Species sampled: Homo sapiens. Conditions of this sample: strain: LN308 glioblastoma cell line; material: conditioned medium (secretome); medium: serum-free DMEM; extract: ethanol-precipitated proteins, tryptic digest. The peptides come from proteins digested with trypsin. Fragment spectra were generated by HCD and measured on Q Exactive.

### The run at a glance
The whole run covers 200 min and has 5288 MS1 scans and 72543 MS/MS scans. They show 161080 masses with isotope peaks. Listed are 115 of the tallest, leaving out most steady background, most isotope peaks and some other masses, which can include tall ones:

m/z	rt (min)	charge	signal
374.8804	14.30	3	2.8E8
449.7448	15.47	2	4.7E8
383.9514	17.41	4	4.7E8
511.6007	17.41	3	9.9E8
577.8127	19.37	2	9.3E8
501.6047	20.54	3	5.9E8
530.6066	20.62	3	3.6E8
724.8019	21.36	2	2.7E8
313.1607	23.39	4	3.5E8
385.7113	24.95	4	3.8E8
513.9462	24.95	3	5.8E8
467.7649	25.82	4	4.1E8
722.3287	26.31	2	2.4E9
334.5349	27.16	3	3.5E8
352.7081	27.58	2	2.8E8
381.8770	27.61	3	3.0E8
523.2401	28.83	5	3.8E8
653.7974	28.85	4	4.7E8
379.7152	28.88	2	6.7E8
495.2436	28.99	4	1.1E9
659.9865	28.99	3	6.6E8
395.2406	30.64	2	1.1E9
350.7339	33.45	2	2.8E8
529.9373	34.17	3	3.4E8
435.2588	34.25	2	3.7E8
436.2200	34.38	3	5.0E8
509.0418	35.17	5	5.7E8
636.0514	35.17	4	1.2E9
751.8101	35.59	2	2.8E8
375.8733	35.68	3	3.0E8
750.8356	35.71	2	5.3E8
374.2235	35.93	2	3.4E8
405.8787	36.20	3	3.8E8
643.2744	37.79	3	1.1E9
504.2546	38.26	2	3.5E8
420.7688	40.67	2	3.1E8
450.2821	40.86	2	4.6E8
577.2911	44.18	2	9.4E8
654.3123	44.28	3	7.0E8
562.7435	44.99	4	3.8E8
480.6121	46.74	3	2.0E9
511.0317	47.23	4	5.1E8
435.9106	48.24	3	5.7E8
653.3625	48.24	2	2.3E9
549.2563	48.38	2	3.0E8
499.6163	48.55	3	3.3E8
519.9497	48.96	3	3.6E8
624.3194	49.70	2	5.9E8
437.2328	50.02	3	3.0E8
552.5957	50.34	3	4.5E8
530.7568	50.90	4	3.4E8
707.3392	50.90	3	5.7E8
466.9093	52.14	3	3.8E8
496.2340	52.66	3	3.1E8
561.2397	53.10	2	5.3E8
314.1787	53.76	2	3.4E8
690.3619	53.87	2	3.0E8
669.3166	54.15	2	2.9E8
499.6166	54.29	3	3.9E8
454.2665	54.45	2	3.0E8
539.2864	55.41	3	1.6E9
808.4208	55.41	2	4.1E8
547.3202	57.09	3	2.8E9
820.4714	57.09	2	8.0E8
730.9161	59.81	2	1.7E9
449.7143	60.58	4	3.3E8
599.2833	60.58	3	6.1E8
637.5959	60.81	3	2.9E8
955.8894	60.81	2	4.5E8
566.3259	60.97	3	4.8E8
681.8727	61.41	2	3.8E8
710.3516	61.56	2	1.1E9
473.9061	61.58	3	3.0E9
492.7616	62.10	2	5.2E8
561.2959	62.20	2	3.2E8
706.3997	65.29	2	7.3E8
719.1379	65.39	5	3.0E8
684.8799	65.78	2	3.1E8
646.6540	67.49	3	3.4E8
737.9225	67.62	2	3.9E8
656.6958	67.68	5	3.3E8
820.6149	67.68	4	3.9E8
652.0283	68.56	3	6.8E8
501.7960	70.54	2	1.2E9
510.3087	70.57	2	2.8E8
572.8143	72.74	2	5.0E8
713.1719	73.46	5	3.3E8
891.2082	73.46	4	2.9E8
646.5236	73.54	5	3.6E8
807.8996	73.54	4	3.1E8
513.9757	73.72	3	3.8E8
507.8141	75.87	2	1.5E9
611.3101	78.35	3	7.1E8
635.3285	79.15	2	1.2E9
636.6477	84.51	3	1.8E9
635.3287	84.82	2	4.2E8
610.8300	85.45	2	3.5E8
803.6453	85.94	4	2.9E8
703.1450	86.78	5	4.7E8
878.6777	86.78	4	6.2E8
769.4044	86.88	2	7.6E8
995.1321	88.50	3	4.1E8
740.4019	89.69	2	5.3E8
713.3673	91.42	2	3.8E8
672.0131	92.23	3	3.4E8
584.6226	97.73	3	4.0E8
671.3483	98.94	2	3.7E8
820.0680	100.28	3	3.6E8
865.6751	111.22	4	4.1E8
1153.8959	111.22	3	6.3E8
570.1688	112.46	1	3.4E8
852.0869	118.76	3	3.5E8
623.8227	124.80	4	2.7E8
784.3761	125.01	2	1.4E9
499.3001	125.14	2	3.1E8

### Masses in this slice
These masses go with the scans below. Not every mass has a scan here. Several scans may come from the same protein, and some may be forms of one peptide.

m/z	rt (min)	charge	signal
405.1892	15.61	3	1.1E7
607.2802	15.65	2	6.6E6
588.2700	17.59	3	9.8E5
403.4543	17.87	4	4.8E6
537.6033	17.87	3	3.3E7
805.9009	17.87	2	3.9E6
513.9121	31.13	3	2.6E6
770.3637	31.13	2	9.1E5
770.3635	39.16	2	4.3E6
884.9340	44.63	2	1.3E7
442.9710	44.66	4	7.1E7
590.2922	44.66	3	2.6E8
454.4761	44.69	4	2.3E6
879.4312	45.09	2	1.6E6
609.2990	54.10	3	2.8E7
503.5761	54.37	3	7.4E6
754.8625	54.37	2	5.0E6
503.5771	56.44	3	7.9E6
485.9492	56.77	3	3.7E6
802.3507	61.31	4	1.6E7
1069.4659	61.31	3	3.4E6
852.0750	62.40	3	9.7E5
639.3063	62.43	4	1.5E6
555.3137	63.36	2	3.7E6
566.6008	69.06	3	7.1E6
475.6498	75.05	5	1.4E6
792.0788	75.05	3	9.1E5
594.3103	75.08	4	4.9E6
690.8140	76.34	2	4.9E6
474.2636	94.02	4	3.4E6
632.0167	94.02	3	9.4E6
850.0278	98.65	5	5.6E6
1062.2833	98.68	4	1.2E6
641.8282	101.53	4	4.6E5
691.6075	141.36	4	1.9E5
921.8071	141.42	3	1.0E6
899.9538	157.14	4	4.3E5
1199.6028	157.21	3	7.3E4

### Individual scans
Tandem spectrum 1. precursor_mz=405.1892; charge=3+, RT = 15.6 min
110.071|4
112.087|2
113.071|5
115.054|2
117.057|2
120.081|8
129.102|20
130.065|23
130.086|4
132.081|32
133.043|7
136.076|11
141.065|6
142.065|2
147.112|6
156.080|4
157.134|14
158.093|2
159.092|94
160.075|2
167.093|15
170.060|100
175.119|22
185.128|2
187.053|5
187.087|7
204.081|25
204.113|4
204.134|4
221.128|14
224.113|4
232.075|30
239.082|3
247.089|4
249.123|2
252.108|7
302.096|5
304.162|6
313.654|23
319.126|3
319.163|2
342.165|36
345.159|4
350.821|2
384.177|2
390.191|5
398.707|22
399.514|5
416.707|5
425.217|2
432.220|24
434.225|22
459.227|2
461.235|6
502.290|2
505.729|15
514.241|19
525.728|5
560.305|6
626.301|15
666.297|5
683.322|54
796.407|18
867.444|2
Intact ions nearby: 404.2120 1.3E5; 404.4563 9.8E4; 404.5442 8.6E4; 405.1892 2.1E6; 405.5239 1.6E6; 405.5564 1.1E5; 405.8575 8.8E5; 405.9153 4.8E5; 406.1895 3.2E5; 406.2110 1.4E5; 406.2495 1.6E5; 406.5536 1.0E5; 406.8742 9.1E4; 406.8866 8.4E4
Sequence: WC(cam)AIGH(cam)QER
ID confidence: 90%
Protein: Serotransferrin (TF, Q29443, Bos taurus), a common contaminant
Assignments: Imm-H (110.071), Imm-R-17 (112.087), Imm-C(cam) (133.043), internal AI-28 (157.134), y1-17 (158.093), Imm-W (159.092), y1 (175.119), internal AI (185.128), internal C(cam)A-28 (204.081), internal GH(cam)-28 (224.113), internal C(cam)A (232.075), internal GH(cam) (252.108), y2 (304.162), y4^2+ (313.654), a2 (319.126), y5^2+ (342.165), internal C(cam)AI (345.159), y6-17^2+ (390.191), y6^2+ (398.707), prec-17^3+ (399.514), y7-18^2+ (425.217), y3 (432.220), y7^2+ (434.225), y8-17^2+ (505.729), y8^2+ (514.241), y4 (626.301), y5-17 (666.297), y5 (683.322), y6 (796.407), y7 (867.444)

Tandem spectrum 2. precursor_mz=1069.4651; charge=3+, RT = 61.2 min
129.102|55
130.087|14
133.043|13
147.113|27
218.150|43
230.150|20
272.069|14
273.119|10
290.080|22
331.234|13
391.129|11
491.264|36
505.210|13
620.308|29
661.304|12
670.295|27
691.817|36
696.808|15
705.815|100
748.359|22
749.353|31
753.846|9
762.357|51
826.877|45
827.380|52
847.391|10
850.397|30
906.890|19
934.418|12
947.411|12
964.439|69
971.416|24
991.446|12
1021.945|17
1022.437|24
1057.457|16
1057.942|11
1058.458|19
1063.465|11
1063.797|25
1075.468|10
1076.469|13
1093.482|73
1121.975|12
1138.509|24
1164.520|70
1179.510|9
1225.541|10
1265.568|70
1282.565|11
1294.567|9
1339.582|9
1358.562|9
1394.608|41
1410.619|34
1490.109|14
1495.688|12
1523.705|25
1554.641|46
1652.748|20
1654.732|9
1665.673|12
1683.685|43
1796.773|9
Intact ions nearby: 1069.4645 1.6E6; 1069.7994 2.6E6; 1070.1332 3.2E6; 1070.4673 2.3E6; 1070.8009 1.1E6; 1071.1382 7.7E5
Sequence: TKC(cam)DRWSGFSGGAIEC(cam)ETAENTEEC(cam)IAK
ID confidence: 99%
Protein: Serotransferrin (TF, Q29443, Bos taurus), a common contaminant
Assignments: y1-18 (129.102), y1-17 (130.087), Imm-C(cam) (133.043), y1 (147.113), y2 (218.150), b2 (230.150), internal EC(cam)-18 (272.069), internal SGGA (273.119), internal EC(cam) (290.080), y3 (331.234), internal C(cam)ET (391.129), y4 (491.264), b4 (505.210), y5 (620.308), b5 (661.304), b12^2+ (670.295), b13-18^2+ (696.808), b13^2+ (705.815), y6 (749.353), b14-17^2+ (753.846), b14^2+ (762.357), b15^2+ (826.877), b15^2+ iso1 (827.380), b6 (847.391), y7 (850.397), b16^2+ (906.890), b7 (934.418), y8-17 (947.411), y8 (964.439), b17^2+ (971.416), b8 (991.446), b18^2+ (1021.945), b18^2+ iso1 (1022.437), b19^2+ (1057.457), prec-18^3+ (1063.465), prec-17^3+ (1063.797), y9-18 (1075.468), y9-18 iso1 (1076.469), y9 (1093.482), b20^2+ (1121.975), b9 (1138.509), y10 (1164.520), b10 (1225.541), y11 (1265.568), b11 (1282.565), b12 (1339.582), b24^2+ (1358.562), y12 (1394.608), b13 (1410.619), b14 (1523.705), y13 (1554.641), b15 (1652.748), y14-18 (1665.673), y14 (1683.685), y15 (1796.773)

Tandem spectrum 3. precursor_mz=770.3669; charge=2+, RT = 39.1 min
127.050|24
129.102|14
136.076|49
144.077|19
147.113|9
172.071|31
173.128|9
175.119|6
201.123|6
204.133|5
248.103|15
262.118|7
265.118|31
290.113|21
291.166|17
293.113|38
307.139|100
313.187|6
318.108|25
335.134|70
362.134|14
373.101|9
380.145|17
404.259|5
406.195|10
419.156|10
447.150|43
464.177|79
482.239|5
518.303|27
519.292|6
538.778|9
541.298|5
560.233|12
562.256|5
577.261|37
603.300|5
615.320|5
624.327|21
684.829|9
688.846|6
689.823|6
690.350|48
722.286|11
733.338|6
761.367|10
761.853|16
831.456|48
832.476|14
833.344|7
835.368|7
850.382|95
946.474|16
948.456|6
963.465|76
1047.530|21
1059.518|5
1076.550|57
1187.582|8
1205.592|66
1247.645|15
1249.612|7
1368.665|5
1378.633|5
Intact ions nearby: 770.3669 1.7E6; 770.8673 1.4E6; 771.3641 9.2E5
Sequence: (cam)-NYELLC(cam)GDNTRK
ID confidence: 65%
Protein: Serotransferrin (TF, Q29443, Bos taurus), a common contaminant, if the peptide is right
Assignments: y1-18 (129.102), Imm-Y (136.076), a1 (144.077), y1 (147.113), b1 (172.071), internal YE-28 (265.118), internal YE (293.113), a2 (307.139), b2-17 (318.108), b2 (335.134), y3 (404.259), internal YEL (406.195), b3-17 (447.150), b3 (464.177), y8^2+ (482.239), y4 (518.303), y9^2+ (538.778), b4-17 (560.233), b4 (577.261), y10^2+ (603.300), y5-18 (615.320), y11^2+ (684.829), b5 (690.350), prec-17^2+ (761.853), b6-17 (833.344), b6 (850.382), y8 (963.465), y9-17 (1059.518), y9 (1076.550), y10-18 (1187.582), y10 (1205.592), y11 (1368.665)

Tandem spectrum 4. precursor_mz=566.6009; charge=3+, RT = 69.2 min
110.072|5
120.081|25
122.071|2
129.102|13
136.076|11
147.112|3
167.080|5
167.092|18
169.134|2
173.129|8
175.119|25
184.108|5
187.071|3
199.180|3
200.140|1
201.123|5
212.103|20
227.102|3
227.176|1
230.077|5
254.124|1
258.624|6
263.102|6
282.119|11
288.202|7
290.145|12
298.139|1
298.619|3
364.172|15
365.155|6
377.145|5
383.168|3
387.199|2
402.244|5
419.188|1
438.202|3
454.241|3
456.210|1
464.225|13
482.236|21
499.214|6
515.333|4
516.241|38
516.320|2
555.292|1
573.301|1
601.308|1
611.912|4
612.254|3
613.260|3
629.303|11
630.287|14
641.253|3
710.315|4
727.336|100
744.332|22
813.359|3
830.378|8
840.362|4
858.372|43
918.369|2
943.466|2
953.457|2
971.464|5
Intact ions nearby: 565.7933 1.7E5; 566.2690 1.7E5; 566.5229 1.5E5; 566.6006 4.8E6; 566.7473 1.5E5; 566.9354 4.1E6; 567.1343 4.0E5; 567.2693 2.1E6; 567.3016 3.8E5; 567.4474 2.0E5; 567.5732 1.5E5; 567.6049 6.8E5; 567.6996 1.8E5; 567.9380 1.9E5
Sequence: (cam)-HSTVFDNLPNPEDR
ID confidence: 55%
Alternatives: H(cam)STVFDNLPNPEDR (20%)
Protein: Serotransferrin (TF, Q29443, Bos taurus), a common contaminant, if the peptide is right
Assignments under the best match: Imm-H (110.072), Imm-F (120.081), a1 (167.092), internal TV-28 (173.129), y1 (175.119), internal PN-28 (184.108), internal TV (201.123), internal PN (212.103), internal PE (227.102), internal DN (230.077), a2 (254.124), y4^2+ (258.624), internal FD (263.102), b2 (282.119), y2 (290.145), y6^2+ (364.172), b3-18 (365.155), internal FDN (377.145), b3 (383.168), y3 (419.188), a4 (454.241), b4-18 (464.225), b4 (482.236), y4-17 (499.214), y4 (516.241), a5 (601.308), y5-17 (613.260), b5 (629.303), y5 (630.287), y6-17 (710.315), y6 (727.336), b6 (744.332), a7 (830.378), b7-18 (840.362), b7 (858.372), a8 (943.466), b8 (971.464)

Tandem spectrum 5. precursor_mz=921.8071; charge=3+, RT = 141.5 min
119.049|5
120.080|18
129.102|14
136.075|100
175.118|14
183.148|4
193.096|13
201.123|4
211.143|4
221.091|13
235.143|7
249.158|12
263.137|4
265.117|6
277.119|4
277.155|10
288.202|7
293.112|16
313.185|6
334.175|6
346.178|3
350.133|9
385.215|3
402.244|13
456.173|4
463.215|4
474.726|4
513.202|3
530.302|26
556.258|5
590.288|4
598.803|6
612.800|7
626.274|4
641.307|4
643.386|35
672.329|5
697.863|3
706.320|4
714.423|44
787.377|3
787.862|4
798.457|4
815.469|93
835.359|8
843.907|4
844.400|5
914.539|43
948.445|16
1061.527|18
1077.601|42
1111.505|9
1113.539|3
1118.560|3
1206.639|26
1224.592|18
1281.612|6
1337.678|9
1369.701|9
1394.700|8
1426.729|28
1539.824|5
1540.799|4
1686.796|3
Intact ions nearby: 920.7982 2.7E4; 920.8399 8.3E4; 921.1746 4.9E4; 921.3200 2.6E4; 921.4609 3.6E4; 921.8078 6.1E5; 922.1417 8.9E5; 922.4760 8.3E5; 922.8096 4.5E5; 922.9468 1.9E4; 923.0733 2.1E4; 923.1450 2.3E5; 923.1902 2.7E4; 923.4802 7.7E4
Sequence: IPSKMDFELYLGYEYVTALQNLR
ID confidence: 99%
Protein: Serotransferrin (TF, Q29443, Bos taurus), a common contaminant
Assignments: Imm-F (120.080), Imm-Y (136.075), y1 (175.118), a2 (183.148), internal GY-28 (193.096), internal VT (201.123), b2 (211.143), internal GY (221.091), internal YV-28 (235.143), internal LY-28 (249.158), internal YV (263.137), internal YE-28 (265.117), internal FE (277.119), internal LY (277.155), y2 (288.202), internal YE (293.112), internal PSK (313.185), internal YLG (334.175), internal GYE (350.133), y3-17 (385.215), y3 (402.244), internal YEY (456.173), internal LGYE (463.215), b8^2+ (474.726), y4 (530.302), b10^2+ (612.800), y5 (643.386), internal PSKMDF (706.320), y6 (714.423), y7 (815.469), b14^2+ (843.907), y8 (914.539), b8 (948.445), b9 (1061.527), y9 (1077.601), y10 (1206.639), b10 (1224.592), b11 (1337.678), y11 (1369.701), b12 (1394.700), y12 (1426.729), b14 (1686.796)

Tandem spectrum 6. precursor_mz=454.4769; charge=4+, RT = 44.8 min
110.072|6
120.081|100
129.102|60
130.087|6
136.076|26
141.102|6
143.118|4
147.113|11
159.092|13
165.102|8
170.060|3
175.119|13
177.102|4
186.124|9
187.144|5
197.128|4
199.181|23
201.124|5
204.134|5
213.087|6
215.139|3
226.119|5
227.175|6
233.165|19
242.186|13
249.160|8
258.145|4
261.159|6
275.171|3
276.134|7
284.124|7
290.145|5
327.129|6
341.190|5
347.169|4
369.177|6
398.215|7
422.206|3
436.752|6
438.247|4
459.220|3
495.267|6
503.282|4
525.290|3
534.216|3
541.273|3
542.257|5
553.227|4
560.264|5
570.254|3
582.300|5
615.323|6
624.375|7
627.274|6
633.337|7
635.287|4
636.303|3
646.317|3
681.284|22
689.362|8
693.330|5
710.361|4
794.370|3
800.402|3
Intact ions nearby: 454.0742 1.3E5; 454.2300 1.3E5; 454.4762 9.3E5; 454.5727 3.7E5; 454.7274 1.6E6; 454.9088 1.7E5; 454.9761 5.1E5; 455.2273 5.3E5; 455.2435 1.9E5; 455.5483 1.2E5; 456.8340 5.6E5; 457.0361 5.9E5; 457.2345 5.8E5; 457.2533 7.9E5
Sequence: DKPDNFQLFQSPH(cam)GK
ID confidence: 75%
Protein: Serotransferrin (TF, Q29443, Bos taurus), a common contaminant, if the peptide is right
Assignments: Imm-H (110.072), Imm-F (120.081), y1-18 (129.102), y1-17 (130.087), y1 (147.113), y2-18 (186.124), y2 (204.134), b2-18 (226.119), internal PDN (327.129), y6-17^2+ (347.169), y3 (398.215), y4 (495.267), y9-17^2+ (541.273), a5 (542.257), b5-17 (553.227), b5 (570.254), y5 (582.300), y6-17 (693.330), y6 (710.361)

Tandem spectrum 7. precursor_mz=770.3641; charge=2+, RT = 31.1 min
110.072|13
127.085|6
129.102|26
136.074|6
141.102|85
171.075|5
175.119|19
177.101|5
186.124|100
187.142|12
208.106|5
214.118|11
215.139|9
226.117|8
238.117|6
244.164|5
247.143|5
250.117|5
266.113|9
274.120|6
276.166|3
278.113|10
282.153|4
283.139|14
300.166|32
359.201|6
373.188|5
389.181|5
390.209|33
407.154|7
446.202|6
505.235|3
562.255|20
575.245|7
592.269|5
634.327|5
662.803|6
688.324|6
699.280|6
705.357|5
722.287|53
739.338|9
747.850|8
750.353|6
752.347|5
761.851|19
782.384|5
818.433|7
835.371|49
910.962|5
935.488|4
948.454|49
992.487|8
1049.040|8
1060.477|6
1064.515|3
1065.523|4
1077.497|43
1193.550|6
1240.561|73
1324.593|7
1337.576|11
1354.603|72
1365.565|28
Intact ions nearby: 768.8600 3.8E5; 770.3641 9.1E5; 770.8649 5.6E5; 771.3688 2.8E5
Sequence: (cam)-KNYELLC(cam)GDNTR
ID confidence: 85%
Protein: Serotransferrin (TF, Q29443, Bos taurus), a common contaminant
Assignments: Imm-Y (136.074), y1 (175.119), b1 (186.124), internal NY-28 (250.117), internal LC(cam) (274.120), y2 (276.166), internal NY (278.113), b2-18 (282.153), b2-17 (283.139), b2 (300.166), y3 (390.209), internal NYE (407.154), b3-17 (446.202), y4 (505.235), y5 (562.255), b4-17 (575.245), b4 (592.269), b5-17 (688.324), b5 (705.357), y6 (722.287), prec-17^2+ (761.851), b6 (818.433), y7 (835.371), y8 (948.454), y9-17 (1060.477), y9 (1077.497), y10 (1240.561), y11-17 (1337.576), y11 (1354.603)

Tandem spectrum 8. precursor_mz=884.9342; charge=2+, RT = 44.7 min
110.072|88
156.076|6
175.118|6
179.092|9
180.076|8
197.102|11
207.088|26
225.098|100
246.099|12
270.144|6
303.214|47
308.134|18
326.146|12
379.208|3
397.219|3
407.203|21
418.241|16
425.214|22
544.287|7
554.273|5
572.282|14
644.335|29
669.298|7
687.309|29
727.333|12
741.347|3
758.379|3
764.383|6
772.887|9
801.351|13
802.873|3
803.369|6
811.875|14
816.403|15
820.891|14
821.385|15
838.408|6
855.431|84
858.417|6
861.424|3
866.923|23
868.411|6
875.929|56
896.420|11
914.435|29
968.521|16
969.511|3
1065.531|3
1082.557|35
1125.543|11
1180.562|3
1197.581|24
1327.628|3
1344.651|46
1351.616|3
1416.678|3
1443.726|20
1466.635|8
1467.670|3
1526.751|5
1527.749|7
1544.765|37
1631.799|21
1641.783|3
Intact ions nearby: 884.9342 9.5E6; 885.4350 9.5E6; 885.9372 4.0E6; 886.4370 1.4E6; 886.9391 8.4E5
Sequence: HSTVFDNLPNPEDRK
ID confidence: 99%
Protein: Serotransferrin (TF, Q29443, Bos taurus), a common contaminant
Assignments: Imm-H (110.072), a2 (197.102), b2-18 (207.088), b2 (225.098), y2 (303.214), b3-18 (308.134), b3 (326.146), a4 (397.219), b4-18 (407.203), y3 (418.241), b4 (425.214), a5 (544.287), b5-18 (554.273), b5 (572.282), y5 (644.335), b6-18 (669.298), b6 (687.309), y6-17 (741.347), y6 (758.379), y13^2+ (772.887), b7 (801.351), b14-18^2+ (802.873), b14-17^2+ (803.369), b14^2+ (811.875), y14^2+ (816.403), y7-17 (838.408), y7 (855.431), prec-18^2+ (875.929), b8-18 (896.420), b8 (914.435), y8 (968.521), y9-17 (1065.531), y9 (1082.557), y10-17 (1180.562), y10 (1197.581), y11-17 (1327.628), y11 (1344.651), b12 (1351.616), y12 (1443.726), y13-18 (1526.751), y13-17 (1527.749), y13 (1544.765), y14 (1631.799)

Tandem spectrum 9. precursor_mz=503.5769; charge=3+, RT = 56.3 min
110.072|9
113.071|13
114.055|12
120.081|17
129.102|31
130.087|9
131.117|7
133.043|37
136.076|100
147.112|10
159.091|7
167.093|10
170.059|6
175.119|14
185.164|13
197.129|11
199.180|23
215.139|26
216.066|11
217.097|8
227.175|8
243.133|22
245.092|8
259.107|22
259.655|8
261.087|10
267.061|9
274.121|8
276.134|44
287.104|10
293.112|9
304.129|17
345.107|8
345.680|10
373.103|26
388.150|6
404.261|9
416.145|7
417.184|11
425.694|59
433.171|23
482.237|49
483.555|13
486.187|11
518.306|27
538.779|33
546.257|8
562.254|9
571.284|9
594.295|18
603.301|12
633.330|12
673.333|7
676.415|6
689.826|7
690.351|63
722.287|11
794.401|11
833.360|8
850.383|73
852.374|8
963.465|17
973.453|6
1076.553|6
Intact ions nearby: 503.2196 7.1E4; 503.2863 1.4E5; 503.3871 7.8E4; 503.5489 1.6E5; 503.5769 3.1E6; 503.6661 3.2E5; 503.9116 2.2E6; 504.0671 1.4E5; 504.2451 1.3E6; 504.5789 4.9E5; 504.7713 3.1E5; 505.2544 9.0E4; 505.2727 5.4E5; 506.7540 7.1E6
Sequence: (+26)-NYELLC(cam)GDNTRK
ID confidence: 70%
Protein: Serotransferrin (TF, Q29443, Bos taurus), a common contaminant, if the peptide is right
Assignments: a1 (113.071), y1-18 (129.102), y1-17 (130.087), Imm-C(cam) (133.043), Imm-Y (136.076), y1 (147.112), internal LL-28 (199.180), internal EL-28 (215.139), internal LL (227.175), internal EL (243.133), y4^2+ (259.655), internal LC(cam) (274.121), a2 (276.134), b2-17 (287.104), internal YE (293.112), b2 (304.129), y6^2+ (345.680), y3 (404.261), b3-17 (416.145), y7-17^2+ (417.184), y7^2+ (425.694), b3 (433.171), y8^2+ (482.237), y4 (518.306), y9^2+ (538.779), b4 (546.257), y10-18^2+ (594.295), y10^2+ (603.301), y5 (633.330), y6-17 (673.333), y6 (690.351), y7-17 (833.360), y7 (850.383), y8 (963.465), y9 (1076.553)

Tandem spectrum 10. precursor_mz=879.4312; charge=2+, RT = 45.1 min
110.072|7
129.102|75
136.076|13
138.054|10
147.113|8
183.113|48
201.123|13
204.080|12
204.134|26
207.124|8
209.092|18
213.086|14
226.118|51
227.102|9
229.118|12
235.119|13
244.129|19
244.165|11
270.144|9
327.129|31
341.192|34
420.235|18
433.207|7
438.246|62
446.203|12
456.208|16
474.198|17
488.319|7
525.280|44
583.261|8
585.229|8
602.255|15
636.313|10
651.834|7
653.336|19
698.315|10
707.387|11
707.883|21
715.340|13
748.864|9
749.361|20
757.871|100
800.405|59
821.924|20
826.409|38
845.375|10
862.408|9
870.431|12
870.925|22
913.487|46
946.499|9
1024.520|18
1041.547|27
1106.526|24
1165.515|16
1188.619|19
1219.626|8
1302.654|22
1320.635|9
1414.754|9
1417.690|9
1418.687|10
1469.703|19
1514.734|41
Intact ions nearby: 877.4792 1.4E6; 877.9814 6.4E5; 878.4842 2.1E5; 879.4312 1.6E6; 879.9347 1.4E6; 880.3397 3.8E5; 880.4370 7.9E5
Sequence: DKPDNFQLFQSPHGK
ID confidence: 99%
Protein: Serotransferrin (TF, Q29443, Bos taurus), a common contaminant
Assignments: Imm-H (110.072), y1-18 (129.102), y1 (147.113), y2 (204.134), internal PH-28 (207.124), internal PD (213.086), b2-18 (226.118), b2-17 (227.102), internal PH (235.119), b2 (244.129), internal PDN (327.129), y3 (341.192), y4-18 (420.235), y4 (438.246), b4 (456.208), internal PDNF (474.198), y5 (525.280), internal PDNFQ (602.255), y6-17 (636.313), y11^2+ (651.834), y6 (653.336), internal PDNFQL (715.340), y13-18^2+ (748.864), y13-17^2+ (749.361), y13^2+ (757.871), y7 (800.405), y14^2+ (821.924), b7 (845.375), prec-18^2+ (870.431), prec-17^2+ (870.925), y8 (913.487), y9-17 (1024.520), y9 (1041.547), y10 (1188.619), y11 (1302.654), y13 (1514.734)

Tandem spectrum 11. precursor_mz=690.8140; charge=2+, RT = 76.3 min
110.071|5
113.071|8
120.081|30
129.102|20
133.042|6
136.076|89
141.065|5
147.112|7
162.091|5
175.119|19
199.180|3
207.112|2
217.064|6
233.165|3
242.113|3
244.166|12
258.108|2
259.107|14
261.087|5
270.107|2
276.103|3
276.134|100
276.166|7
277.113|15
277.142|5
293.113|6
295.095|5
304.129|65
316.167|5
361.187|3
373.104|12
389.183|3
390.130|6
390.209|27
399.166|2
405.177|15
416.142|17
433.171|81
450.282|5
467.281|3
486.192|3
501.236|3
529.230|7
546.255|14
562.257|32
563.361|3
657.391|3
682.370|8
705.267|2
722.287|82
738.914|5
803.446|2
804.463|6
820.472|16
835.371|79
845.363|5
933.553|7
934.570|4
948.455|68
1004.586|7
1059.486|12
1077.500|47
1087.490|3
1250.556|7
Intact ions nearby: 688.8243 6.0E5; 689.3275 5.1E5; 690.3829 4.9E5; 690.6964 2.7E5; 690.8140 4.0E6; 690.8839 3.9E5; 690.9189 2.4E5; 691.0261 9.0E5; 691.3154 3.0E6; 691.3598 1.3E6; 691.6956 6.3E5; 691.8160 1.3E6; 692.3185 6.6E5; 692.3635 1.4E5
Against scan 7, the neutral mass is about 159.10 Da lighter. Shared peaks include scan 7's y1, y2, y3, y5, y6, y7, y8 and y9. Shifted by that mass: scan 7's b2 to 141.065 (b1 here), b4 to 433.171 (b3 here), b5 to 546.255 (b4 here).
Sequence: (+26)-NYELLC(cam)GDNTR
ID confidence: 85%
Protein: Serotransferrin (TF, Q29443, Bos taurus), a common contaminant
Assignments: a1 (113.071), Imm-C(cam) (133.042), Imm-Y (136.076), b1 (141.065), y1 (175.119), a2 (276.134), y2 (276.166), internal YE (293.113), b2 (304.129), y3 (390.209), a3 (405.177), b3-17 (416.142), b3 (433.171), b4-17 (529.230), b4 (546.255), y5 (562.257), y6-17 (705.267), y6 (722.287), y7 (835.371), y8 (948.455), y9-18 (1059.486), y9 (1077.500)

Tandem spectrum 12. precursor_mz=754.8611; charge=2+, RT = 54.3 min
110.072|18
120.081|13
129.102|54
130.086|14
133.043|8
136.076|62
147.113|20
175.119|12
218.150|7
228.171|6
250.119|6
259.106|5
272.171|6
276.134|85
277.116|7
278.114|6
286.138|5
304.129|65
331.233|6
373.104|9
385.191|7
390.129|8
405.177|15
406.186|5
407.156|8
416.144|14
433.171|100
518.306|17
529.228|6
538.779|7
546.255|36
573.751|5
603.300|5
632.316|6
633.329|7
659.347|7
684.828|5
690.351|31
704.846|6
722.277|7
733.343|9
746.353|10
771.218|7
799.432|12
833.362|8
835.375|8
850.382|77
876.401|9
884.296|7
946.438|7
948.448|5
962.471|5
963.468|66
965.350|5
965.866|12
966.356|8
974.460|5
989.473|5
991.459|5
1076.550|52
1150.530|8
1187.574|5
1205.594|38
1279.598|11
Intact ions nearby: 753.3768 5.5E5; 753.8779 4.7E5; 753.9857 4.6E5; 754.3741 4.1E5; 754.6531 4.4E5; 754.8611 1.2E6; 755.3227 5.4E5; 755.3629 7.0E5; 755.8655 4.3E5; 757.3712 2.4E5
Compared with scan 11, the neutral mass is about 128.09 Da heavier. Recurring here: that scan's b2, b3 and b4. Moved by the same mass: that scan's y3 to 518.306 (y4 here), y5 to 690.351 (y6 here), y6 to 850.382 (y7 here), y7 to 963.468 (y8 here), y8 to 1076.550 (y9 here).
Sequence: (+26)-NYELLC(cam)GDNTRK
ID confidence: 80%
Protein: Serotransferrin (TF, Q29443, Bos taurus), a common contaminant, if the peptide is right
Assignments: y1-18 (129.102), y1-17 (130.086), Imm-C(cam) (133.043), Imm-Y (136.076), y1 (147.113), a2 (276.134), b2 (304.129), a3 (405.177), b3-17 (416.144), b3 (433.171), y4 (518.306), b4-17 (529.228), y9^2+ (538.779), b4 (546.255), y10^2+ (603.300), y5 (633.329), y11^2+ (684.828), y6 (690.351), prec-17^2+ (746.353), y7-17 (833.362), y7 (850.382), y8-17 (946.438), y8 (963.468), y9 (1076.550), y10-18 (1187.574), y10 (1205.594)

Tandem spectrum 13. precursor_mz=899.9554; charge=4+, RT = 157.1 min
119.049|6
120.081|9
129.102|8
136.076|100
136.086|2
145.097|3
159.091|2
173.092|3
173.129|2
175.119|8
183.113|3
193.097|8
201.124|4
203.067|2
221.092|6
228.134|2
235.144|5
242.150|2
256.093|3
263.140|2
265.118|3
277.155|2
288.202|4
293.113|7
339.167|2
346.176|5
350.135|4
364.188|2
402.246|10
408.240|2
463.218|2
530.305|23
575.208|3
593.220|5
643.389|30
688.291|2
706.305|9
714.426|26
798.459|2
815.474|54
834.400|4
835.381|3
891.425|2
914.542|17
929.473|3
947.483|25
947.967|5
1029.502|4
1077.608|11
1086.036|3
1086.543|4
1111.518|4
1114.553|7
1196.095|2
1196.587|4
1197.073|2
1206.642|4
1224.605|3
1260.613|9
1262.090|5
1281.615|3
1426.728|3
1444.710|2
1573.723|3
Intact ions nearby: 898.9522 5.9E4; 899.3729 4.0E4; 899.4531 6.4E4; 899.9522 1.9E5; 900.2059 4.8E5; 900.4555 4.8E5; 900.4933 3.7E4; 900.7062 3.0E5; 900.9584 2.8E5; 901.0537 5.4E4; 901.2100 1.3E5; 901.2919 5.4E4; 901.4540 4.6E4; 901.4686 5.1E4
Compared with scan 5, this peptide measures about 833.39 Da heavier. Shared peaks include that scan's y4, y5, y6, y7, y8, y9, y10 and y12. Shifted by that mass, divided by the ion's charge: that scan's b8^2+ to 891.425 (b16^2+ here), b10^2+ to 1029.502 (b18^2+ here), b14^2+ to 1260.613 (b22^2+ here).
Sequence: DSADGFLKIPSKMDFELYLGYEYVTALQNLR
ID confidence: 99%
Protein: Serotransferrin (TF, Q29443, Bos taurus), a common contaminant
Assignments: Imm-F (120.081), Imm-Y (136.076), internal TA-28 (145.097), internal TA (173.092), internal VT-28 (173.129), y1 (175.119), internal VT-18 (183.113), internal GY-28 (193.097), internal VT (201.124), b2 (203.067), internal GY (221.092), internal NL (228.134), internal YV-28 (235.144), internal LQ (242.150), b3-18 (256.093), internal YV (263.140), internal YE-28 (265.118), internal LY (277.155), y2 (288.202), internal YE (293.113), internal YVT-18 (346.176), internal GYE (350.135), internal YVT (364.188), y3 (402.246), y7^2+ (408.240), internal LGYE (463.218), y4 (530.305), b6-18 (575.208), b6 (593.220), y5 (643.389), b7-18 (688.291), b7 (706.305), y6 (714.426), y7 (815.474), b8 (834.400), b16^2+ (891.425), y8 (914.542), b9-18 (929.473), b9 (947.483), b17^2+ (947.967), b18^2+ (1029.502), y9 (1077.608), b19^2+ (1086.036), b19^2+ iso1 (1086.543), b20^2+ (1114.553), y10 (1206.642), b22^2+ (1260.613), y12 (1426.728)

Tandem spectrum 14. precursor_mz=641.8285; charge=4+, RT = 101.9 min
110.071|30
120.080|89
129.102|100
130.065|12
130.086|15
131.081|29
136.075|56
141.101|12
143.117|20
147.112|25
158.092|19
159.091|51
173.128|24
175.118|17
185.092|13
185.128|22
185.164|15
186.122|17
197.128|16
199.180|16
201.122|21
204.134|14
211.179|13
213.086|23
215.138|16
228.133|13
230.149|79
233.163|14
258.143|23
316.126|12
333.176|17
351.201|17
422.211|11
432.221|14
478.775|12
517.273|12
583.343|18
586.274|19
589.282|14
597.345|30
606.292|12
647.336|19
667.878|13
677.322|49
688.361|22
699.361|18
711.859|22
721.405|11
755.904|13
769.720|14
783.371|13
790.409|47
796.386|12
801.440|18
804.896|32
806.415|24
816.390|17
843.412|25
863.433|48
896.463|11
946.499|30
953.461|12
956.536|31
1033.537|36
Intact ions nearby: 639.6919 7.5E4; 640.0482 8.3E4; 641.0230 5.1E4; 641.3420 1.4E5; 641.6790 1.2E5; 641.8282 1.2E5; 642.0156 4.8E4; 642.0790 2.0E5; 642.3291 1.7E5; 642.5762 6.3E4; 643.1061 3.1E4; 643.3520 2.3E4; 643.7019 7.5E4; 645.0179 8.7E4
Sequence: TVGGK(cam)EDVIWELLNHAQEHFGK
ID confidence: 15%
Alternatives: (cam)-TVGGKEDVIWELLNHAQEHFGK (10%); TVGGKE(cam)DVIWELLNHAQEHFGK (5%)
Protein: Serotransferrin (TF, Q29443, Bos taurus), a common contaminant, if the peptide is right
Assignments under the best match: Imm-H (110.071), Imm-F (120.080), y1-18 (129.102), y1-17 (130.086), y1 (147.112), Imm-W (159.091), a2 (173.128), y2-18 (186.122), b2 (201.122), y2 (204.134), a3 (230.149), b3 (258.143), y3 (351.201), b8^2+ (422.211), y11^2+ (647.336), y12^2+ (711.859), y19^3+ (769.720), y13-17^2+ (796.386), y13^2+ (804.896), b14^2+ (806.415), y7 (816.390), b8 (843.412), y8 (953.461)

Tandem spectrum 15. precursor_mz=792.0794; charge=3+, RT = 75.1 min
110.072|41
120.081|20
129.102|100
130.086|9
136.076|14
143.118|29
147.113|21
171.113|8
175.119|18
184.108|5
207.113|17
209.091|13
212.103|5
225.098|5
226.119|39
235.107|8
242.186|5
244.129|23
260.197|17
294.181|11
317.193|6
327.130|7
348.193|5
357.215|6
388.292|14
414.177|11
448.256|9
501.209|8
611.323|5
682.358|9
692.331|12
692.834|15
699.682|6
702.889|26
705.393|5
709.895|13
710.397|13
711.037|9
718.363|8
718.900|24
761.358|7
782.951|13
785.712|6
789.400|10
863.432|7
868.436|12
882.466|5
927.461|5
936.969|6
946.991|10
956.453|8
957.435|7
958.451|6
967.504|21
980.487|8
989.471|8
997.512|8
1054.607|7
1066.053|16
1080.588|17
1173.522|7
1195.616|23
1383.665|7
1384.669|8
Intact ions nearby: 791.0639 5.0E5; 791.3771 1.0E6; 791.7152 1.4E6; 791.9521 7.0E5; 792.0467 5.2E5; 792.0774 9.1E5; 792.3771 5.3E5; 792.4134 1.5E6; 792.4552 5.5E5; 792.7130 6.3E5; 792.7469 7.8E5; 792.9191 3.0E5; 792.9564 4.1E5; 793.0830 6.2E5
Relative to scan 10, the neutral mass is about 616.37 Da heavier. Shared peaks include that scan's b2 and y1. Shifted by that mass, divided by the ion's charge: scan 10's y4 to 1054.607 (y9 here), y13^2+ to 1066.053 (y18^2+ here).
Sequence: DKPDNFQLFQSPHGKDLLFK
ID confidence: 90%
Protein: Serotransferrin (TF, Q29443, Bos taurus), a common contaminant
Assignments: Imm-H (110.072), Imm-F (120.081), y1-18 (129.102), y1-17 (130.086), y1 (147.113), b2-18 (226.119), b2 (244.129), y2 (294.181), internal PDN (327.130), internal KDL (357.215), y18^3+ (711.037), y9 (1054.607), y18^2+ (1066.053)

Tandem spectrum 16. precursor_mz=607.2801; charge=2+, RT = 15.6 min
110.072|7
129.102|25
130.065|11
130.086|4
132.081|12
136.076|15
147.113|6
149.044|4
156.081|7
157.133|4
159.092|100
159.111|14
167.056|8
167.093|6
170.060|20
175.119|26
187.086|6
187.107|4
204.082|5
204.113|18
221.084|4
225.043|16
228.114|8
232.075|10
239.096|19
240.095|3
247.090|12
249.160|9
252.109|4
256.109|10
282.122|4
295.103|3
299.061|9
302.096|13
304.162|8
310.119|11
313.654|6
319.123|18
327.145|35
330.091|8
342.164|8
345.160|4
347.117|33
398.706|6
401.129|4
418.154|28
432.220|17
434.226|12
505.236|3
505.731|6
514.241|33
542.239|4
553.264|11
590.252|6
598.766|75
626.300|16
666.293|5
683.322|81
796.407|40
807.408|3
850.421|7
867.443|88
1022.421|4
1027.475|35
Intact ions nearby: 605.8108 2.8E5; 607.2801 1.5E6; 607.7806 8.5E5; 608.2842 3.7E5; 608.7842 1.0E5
The same neutral mass as scan 1, at another charge and at about the same time. Shared peaks include that scan's y4^2+, y5, y5^2+, y6, y6^2+, y7, y7^2+ and y8^2+.
Sequence: WC(cam)AIGH(cam)QER
ID confidence: 90%
Protein: Serotransferrin (TF, Q29443, Bos taurus), a common contaminant
Assignments: Imm-H (110.072), Imm-W (159.092), y1 (175.119), internal C(cam)A-28 (204.082), internal C(cam)A (232.075), internal GH(cam) (252.109), y2 (304.162), y4^2+ (313.654), a2 (319.123), y5^2+ (342.164), internal C(cam)AI (345.160), b2 (347.117), y6^2+ (398.706), b3 (418.154), y3 (432.220), y7^2+ (434.226), y8-18^2+ (505.236), y8-17^2+ (505.731), y8^2+ (514.241), prec-17^2+ (598.766), y4 (626.300), y5-17 (666.293), y5 (683.322), y6 (796.407), y7-17 (850.421), y7 (867.443), b8-17 (1022.421), y8 (1027.475)

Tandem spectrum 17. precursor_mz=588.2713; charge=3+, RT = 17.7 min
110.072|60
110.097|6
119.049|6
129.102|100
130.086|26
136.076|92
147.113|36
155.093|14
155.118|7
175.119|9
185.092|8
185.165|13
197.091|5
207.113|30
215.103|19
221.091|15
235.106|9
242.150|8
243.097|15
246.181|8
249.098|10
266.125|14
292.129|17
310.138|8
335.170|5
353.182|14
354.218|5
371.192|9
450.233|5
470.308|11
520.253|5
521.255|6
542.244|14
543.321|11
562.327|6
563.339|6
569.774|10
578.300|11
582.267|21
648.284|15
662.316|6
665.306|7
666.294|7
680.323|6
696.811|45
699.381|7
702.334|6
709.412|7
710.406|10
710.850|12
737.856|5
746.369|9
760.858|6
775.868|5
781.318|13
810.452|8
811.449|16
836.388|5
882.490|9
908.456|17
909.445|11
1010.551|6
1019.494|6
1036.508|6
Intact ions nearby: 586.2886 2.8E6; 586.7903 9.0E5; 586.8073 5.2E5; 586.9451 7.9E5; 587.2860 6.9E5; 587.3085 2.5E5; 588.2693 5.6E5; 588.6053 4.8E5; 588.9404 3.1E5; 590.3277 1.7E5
Sequence: (+26)-ESKPPDSSKDEC(cam)MVK
ID confidence: 80%
Protein: Serotransferrin (TF, Q29443, Bos taurus), a common contaminant, if the peptide is right
Assignments: y1-18 (129.102), y1-17 (130.086), y1 (147.113), a2 (215.103), b2 (243.097), y2 (246.181), internal PPD (310.138), b3-18 (353.182), b3 (371.192), b4-18 (450.233), y9^2+ (542.244), prec-18^3+ (582.267), y11^2+ (648.284), b6-18 (662.316), y5 (666.294), b6 (680.323), y12^2+ (696.811), y13^2+ (760.858), y6 (781.318)

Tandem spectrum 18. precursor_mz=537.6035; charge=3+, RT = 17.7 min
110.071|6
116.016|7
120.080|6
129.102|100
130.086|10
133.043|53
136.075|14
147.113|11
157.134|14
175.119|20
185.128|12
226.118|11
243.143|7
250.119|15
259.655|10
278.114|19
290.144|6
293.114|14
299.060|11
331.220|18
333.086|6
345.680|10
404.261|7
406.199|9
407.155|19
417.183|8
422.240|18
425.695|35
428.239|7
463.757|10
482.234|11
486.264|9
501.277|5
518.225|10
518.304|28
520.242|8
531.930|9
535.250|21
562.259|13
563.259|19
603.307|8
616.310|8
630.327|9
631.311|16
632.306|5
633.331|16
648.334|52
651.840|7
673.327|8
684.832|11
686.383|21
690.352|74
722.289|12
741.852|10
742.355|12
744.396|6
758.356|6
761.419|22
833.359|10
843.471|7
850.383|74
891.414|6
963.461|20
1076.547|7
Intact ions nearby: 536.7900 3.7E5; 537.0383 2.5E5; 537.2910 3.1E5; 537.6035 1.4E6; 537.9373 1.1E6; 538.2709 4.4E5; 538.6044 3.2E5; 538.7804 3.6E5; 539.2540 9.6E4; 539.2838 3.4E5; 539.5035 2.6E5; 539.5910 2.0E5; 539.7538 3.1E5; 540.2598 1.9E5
Sequence: KNYELLC(cam)GDNTRK
ID confidence: 99%
Protein: Serotransferrin (TF, Q29443, Bos taurus), a common contaminant
Assignments: y1-18 (129.102), y1-17 (130.086), Imm-C(cam) (133.043), Imm-Y (136.075), y1 (147.113), b2-17 (226.118), b2 (243.143), internal NY-28 (250.119), y4^2+ (259.655), internal NY (278.114), internal YE (293.114), internal C(cam)GD (333.086), y6^2+ (345.680), y3 (404.261), internal YEL (406.199), internal NYE (407.155), y7-17^2+ (417.183), y7^2+ (425.695), y8^2+ (482.234), y4-17 (501.277), b4-17 (518.225), y4 (518.304), internal NYEL (520.242), prec-17^3+ (531.930), b4 (535.250), y5-17 (616.310), b5-18 (630.327), b5-17 (631.311), y5 (633.331), b5 (648.334), y6-17 (673.327), y11^2+ (684.832), y6 (690.352), y12^2+ (741.852), y12^2+ iso1 (742.355), b6-17 (744.396), b6 (761.419), y7-17 (833.359), y7 (850.383), y8 (963.461), y9 (1076.547)

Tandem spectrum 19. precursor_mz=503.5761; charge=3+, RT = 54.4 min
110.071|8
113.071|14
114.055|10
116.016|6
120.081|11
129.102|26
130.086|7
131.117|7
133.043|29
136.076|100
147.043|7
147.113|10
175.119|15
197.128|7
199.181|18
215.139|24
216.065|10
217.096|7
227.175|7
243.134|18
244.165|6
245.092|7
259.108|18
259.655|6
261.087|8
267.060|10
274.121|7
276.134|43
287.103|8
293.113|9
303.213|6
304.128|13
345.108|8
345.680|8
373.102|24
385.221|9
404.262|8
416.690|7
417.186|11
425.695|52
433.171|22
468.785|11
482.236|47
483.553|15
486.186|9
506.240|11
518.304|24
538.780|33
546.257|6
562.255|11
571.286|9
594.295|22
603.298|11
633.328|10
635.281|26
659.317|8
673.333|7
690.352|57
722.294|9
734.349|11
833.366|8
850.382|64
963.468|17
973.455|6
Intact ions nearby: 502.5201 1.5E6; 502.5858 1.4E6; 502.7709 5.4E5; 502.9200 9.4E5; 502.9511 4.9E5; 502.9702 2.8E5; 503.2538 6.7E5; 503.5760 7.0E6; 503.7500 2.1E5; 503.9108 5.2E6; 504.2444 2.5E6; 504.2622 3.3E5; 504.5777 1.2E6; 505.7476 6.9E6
Relative to scan 11, this peptide measures about 128.09 Da heavier. Shared peaks include that scan's b2, b3 and b4. Moved by the same mass: scan 11's y1 to 303.213 (y2 here), y2 to 404.262 (y3 here), y3 to 518.304 (y4 here), y5 to 690.352 (y6 here), y6 to 850.382 (y7 here).
Sequence: (+26)-NYELLC(cam)GDNTRK
ID confidence: 80%
Protein: Serotransferrin (TF, Q29443, Bos taurus), a common contaminant, if the peptide is right
Assignments: a1 (113.071), y1-18 (129.102), y1-17 (130.086), Imm-C(cam) (133.043), Imm-Y (136.076), y1 (147.113), internal LL-28 (199.181), internal EL-28 (215.139), internal LL (227.175), internal EL (243.134), y4^2+ (259.655), internal LC(cam) (274.121), a2 (276.134), b2-17 (287.103), internal YE (293.113), y2 (303.213), b2 (304.128), y6^2+ (345.680), y3 (404.262), y7-18^2+ (416.690), y7-17^2+ (417.186), y7^2+ (425.695), b3 (433.171), y8^2+ (482.236), y4 (518.304), y9^2+ (538.780), b4 (546.257), y10-18^2+ (594.295), y10^2+ (603.298), y5 (633.328), y6 (690.352), y7 (850.382), y8 (963.468)

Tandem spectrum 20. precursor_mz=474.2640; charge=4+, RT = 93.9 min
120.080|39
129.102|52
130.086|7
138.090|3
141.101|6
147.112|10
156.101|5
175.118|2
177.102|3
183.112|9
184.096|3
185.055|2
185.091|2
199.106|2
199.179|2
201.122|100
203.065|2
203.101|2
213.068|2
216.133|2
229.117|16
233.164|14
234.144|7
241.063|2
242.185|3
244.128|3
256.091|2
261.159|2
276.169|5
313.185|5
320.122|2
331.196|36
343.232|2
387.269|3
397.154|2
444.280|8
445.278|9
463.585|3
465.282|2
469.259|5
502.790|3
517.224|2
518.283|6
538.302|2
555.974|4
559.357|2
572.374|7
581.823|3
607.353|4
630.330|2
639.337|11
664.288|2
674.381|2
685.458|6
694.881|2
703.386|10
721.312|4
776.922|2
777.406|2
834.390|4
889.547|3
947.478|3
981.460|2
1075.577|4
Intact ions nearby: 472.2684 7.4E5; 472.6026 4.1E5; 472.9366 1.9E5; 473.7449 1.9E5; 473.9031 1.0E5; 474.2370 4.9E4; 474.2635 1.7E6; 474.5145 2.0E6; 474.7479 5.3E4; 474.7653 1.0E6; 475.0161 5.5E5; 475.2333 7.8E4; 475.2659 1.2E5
Sequence: DLLFKDSADGFLKIPSK
ID confidence: 99%
Protein: Serotransferrin (TF, Q29443, Bos taurus), a common contaminant
Assignments: Imm-F (120.080), y1-18 (129.102), y1-17 (130.086), y1 (147.112), internal DS-18 (185.055), internal PS (185.091), a2 (201.122), internal DS (203.065), y2-18 (216.133), b2 (229.117), internal LF-28 (233.164), y2 (234.144), internal LK (242.185), internal KD (244.128), internal LF (261.159), internal FK (276.169), y3-18 (313.185), internal DGF (320.122), y3 (331.196), y6^2+ (343.232), y4 (444.280), y8^2+ (445.278), y13^3+ (469.259), y9^2+ (502.790), y14^3+ (518.283), y15^3+ (555.974), y5 (572.374), y11^2+ (581.823), y12-18^2+ (630.330), y12^2+ (639.337), y6 (685.458), y13^2+ (703.386), y14^2+ (776.922), y8 (889.547)

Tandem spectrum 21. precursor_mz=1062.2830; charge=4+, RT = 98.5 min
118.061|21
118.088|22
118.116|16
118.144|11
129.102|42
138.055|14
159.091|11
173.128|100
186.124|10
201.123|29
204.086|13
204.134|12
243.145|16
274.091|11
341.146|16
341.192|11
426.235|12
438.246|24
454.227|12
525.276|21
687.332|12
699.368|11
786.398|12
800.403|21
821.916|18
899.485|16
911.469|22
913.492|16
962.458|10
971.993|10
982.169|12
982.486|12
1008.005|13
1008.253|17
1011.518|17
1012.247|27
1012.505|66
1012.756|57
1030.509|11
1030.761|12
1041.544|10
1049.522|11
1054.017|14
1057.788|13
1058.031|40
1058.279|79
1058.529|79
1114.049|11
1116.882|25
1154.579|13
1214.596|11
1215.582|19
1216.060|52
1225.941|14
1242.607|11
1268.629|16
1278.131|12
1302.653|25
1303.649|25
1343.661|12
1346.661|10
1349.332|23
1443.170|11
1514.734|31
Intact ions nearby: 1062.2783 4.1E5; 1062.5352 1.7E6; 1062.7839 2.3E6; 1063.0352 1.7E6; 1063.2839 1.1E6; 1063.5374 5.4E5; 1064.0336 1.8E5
Against scan 10, this peptide measures about 2488.26 Da heavier. Recurring here: that scan's y4, y5, y7, y8, y9, y11, y13 and y14^2+.
Sequence: TVGGKEDVIWELLNHAQEHFGKDKPDNFQLFQSPHGK
ID confidence: 99%
Protein: Serotransferrin (TF, Q29443, Bos taurus), a common contaminant
Assignments: y1-18 (129.102), Imm-W (159.091), a2 (173.128), y2-18 (186.124), b2 (201.123), y2 (204.134), internal GGK (243.145), y3 (341.192), b5-17 (426.235), y4 (438.246), y5 (525.276), b7 (687.332), b8 (786.398), y7 (800.403), y14^2+ (821.916), b9 (899.485), b24^3+ (911.469), y8 (913.492), y17^2+ (971.993), b26^3+ (982.169), y26^3+ (1011.518), y35^4+ (1012.247), y35^4+ iso1 (1012.505), y35^4+ iso2 (1012.756), y9 (1041.544), prec-18^4+ (1057.788), prec-17^4+ (1058.031), prec-17^4+ iso1 (1058.279), prec-17^4+ iso2 (1058.529), y19^2+ (1114.049), b11 (1214.596), y21^2+ (1242.607), y32^3+ (1268.629), y22^2+ (1278.131), y11 (1302.653), y11 iso1 (1303.649), y23^2+ (1346.661), y35^3+ (1349.332), y13 (1514.734)

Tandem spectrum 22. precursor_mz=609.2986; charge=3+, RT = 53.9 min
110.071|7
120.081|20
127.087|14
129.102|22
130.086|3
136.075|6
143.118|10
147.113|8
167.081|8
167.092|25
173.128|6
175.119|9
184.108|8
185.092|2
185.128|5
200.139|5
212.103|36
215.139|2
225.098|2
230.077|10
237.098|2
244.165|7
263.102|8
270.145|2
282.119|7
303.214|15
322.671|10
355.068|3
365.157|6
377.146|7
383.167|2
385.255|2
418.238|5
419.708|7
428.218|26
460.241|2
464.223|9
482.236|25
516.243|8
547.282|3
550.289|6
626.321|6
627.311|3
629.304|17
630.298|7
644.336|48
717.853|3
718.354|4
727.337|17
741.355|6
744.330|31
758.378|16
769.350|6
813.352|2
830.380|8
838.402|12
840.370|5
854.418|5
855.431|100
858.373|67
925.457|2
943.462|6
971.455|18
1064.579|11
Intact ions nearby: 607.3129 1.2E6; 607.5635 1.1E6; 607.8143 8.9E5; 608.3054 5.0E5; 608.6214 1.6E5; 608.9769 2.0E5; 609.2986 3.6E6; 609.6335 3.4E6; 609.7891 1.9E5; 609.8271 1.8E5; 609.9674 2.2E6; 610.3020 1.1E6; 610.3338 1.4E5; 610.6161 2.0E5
Relative to scan 8, the neutral mass is about 57.02 Da heavier. Recurring here: scan 8's y2, y3, y5, y6 and y7. Moved by the same mass: that scan's b2 to 282.119, b3 to 383.167, b4 to 482.236, b5 to 629.304, b6 to 744.330.
Sequence: (cam)-HSTVFDNLPNPEDRK
ID confidence: 55%
Alternatives: H(cam)STVFDNLPNPEDRK (15%)
Protein: Serotransferrin (TF, Q29443, Bos taurus), a common contaminant, if the peptide is right
Assignments under the best match: Imm-H (110.071), Imm-F (120.081), y1-18 (129.102), y1-17 (130.086), y1 (147.113), a1 (167.092), internal PN-28 (184.108), internal PN (212.103), internal DN (230.077), internal FD (263.102), b2 (282.119), y2 (303.214), y5^2+ (322.671), b3-18 (365.157), internal FDN (377.146), b3 (383.167), y3 (418.238), y7-17^2+ (419.708), y7^2+ (428.218), b4-18 (464.223), b4 (482.236), y4 (547.282), y5-18 (626.321), y5-17 (627.311), b5 (629.304), y5 (644.336), y6-17 (741.355), b6 (744.330), y6 (758.378), a7 (830.380), y7-17 (838.402), b7-18 (840.370), y7 (855.431), b7 (858.373), a8 (943.462), b8 (971.455)

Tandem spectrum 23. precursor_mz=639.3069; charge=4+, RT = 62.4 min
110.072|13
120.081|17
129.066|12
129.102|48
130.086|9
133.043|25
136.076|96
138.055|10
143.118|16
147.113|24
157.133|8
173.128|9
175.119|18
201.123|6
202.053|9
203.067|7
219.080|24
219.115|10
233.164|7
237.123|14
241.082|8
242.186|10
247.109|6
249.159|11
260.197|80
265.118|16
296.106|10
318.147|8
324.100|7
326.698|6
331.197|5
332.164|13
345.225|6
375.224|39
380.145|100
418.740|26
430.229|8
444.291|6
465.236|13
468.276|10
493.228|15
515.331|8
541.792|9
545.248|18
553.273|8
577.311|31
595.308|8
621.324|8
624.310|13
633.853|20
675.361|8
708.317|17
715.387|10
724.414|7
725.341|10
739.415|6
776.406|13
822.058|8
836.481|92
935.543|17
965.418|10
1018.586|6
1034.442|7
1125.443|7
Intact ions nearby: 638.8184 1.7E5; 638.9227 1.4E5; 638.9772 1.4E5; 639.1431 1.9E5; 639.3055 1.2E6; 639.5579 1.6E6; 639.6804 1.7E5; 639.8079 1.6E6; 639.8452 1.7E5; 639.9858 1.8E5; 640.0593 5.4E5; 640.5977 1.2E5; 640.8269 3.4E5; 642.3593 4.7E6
Sequence: KSVDDYQEC(cam)YLAM(ox)VPSHAVVAR
ID confidence: 99%
Protein: Serotransferrin (TF, Q29443, Bos taurus), a common contaminant
Assignments: Imm-H (110.072), Imm-C(cam) (133.043), Imm-Y (136.076), y1 (175.119), internal AM(ox)V (318.147), y6^2+ (326.698), internal LAM(ox) (332.164), y3 (345.225), y8^2+ (418.740), b4 (430.229), y4 (444.291), y9^2+ (468.276), y5 (515.331), y10^2+ (541.792), b5 (545.248), y11^2+ (577.311), y12^2+ (633.853), b6 (708.317), y13^2+ (715.387), y7 (739.415), y8 (836.481), y9 (935.543), b8 (965.418), b9 (1125.443)

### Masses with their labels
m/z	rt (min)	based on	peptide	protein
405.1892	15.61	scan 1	WC(cam)AIGH(cam)QER	TF of Bos taurus, a contaminant
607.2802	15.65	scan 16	WC(cam)AIGH(cam)QER	TF of Bos taurus, a contaminant
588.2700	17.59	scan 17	(+26)-ESKPPDSSKDEC(cam)MVK (uncertain)	TF of Bos taurus, a contaminant, if the peptide is right
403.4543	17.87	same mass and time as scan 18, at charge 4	KNYELLC(cam)GDNTRK	TF of Bos taurus, a contaminant
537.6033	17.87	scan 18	KNYELLC(cam)GDNTRK	TF of Bos taurus, a contaminant
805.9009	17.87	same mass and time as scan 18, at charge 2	KNYELLC(cam)GDNTRK	TF of Bos taurus, a contaminant
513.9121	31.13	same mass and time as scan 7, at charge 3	(cam)-KNYELLC(cam)GDNTR	TF of Bos taurus, a contaminant
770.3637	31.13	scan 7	(cam)-KNYELLC(cam)GDNTR	TF of Bos taurus, a contaminant
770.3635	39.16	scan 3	(cam)-NYELLC(cam)GDNTRK (uncertain)	TF of Bos taurus, a contaminant, if the peptide is right
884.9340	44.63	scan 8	HSTVFDNLPNPEDRK	TF of Bos taurus, a contaminant
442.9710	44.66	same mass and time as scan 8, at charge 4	HSTVFDNLPNPEDRK	TF of Bos taurus, a contaminant
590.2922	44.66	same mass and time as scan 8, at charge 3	HSTVFDNLPNPEDRK	TF of Bos taurus, a contaminant
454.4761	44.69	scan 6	DKPDNFQLFQSPH(cam)GK (uncertain)	TF of Bos taurus, a contaminant, if the peptide is right
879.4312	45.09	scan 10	DKPDNFQLFQSPHGK	TF of Bos taurus, a contaminant
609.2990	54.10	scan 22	(cam)-HSTVFDNLPNPEDRK (uncertain)	TF of Bos taurus, a contaminant, if the peptide is right
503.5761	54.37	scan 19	(+26)-NYELLC(cam)GDNTRK (uncertain)	TF of Bos taurus, a contaminant, if the peptide is right
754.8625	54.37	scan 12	(+26)-NYELLC(cam)GDNTRK (uncertain)	TF of Bos taurus, a contaminant, if the peptide is right
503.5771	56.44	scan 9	(+26)-NYELLC(cam)GDNTRK (uncertain)	TF of Bos taurus, a contaminant, if the peptide is right
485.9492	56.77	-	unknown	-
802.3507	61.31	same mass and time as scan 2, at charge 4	TKC(cam)DRWSGFSGGAIEC(cam)ETAENTEEC(cam)IAK	TF of Bos taurus, a contaminant
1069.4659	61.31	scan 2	TKC(cam)DRWSGFSGGAIEC(cam)ETAENTEEC(cam)IAK	TF of Bos taurus, a contaminant
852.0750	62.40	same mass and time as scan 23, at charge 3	KSVDDYQEC(cam)YLAM(ox)VPSHAVVAR	TF of Bos taurus, a contaminant
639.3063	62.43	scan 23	KSVDDYQEC(cam)YLAM(ox)VPSHAVVAR	TF of Bos taurus, a contaminant
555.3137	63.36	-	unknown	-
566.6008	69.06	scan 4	(cam)-HSTVFDNLPNPEDR (uncertain)	TF of Bos taurus, a contaminant, if the peptide is right
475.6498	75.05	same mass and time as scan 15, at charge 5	DKPDNFQLFQSPHGKDLLFK	TF of Bos taurus, a contaminant
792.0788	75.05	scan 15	DKPDNFQLFQSPHGKDLLFK	TF of Bos taurus, a contaminant
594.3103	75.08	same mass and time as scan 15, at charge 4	DKPDNFQLFQSPHGKDLLFK	TF of Bos taurus, a contaminant
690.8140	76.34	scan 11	(+26)-NYELLC(cam)GDNTR	TF of Bos taurus, a contaminant
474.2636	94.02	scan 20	DLLFKDSADGFLKIPSK	TF of Bos taurus, a contaminant
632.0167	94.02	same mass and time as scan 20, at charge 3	DLLFKDSADGFLKIPSK	TF of Bos taurus, a contaminant
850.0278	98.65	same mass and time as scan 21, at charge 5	TVGGKEDVIWELLNHAQEHFGKDKPDNFQLFQSPHGK	TF of Bos taurus, a contaminant
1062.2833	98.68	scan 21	TVGGKEDVIWELLNHAQEHFGKDKPDNFQLFQSPHGK	TF of Bos taurus, a contaminant
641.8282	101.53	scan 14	TVGGK(cam)EDVIWELLNHAQEHFGK (only a guess)	TF of Bos taurus, a contaminant, if the peptide is right
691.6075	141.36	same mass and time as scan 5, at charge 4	IPSKMDFELYLGYEYVTALQNLR	TF of Bos taurus, a contaminant
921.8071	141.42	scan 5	IPSKMDFELYLGYEYVTALQNLR	TF of Bos taurus, a contaminant
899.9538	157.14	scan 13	DSADGFLKIPSKMDFELYLGYEYVTALQNLR	TF of Bos taurus, a contaminant
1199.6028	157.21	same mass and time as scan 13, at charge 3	DSADGFLKIPSKMDFELYLGYEYVTALQNLR	TF of Bos taurus, a contaminant

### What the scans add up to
- Scans 1, 2, 5, 7, 8, 10, 11, 13, 15, 16, 18, 20, 21 and 23: 13 peptides of Serotransferrin (TF, Q29443, Bos taurus), a common contaminant. These scans cover residues 230-350 and 366-402 of its 704 residues. Scans 3, 4, 6, 9, 12, 14, 17, 19 and 22 may belong here too.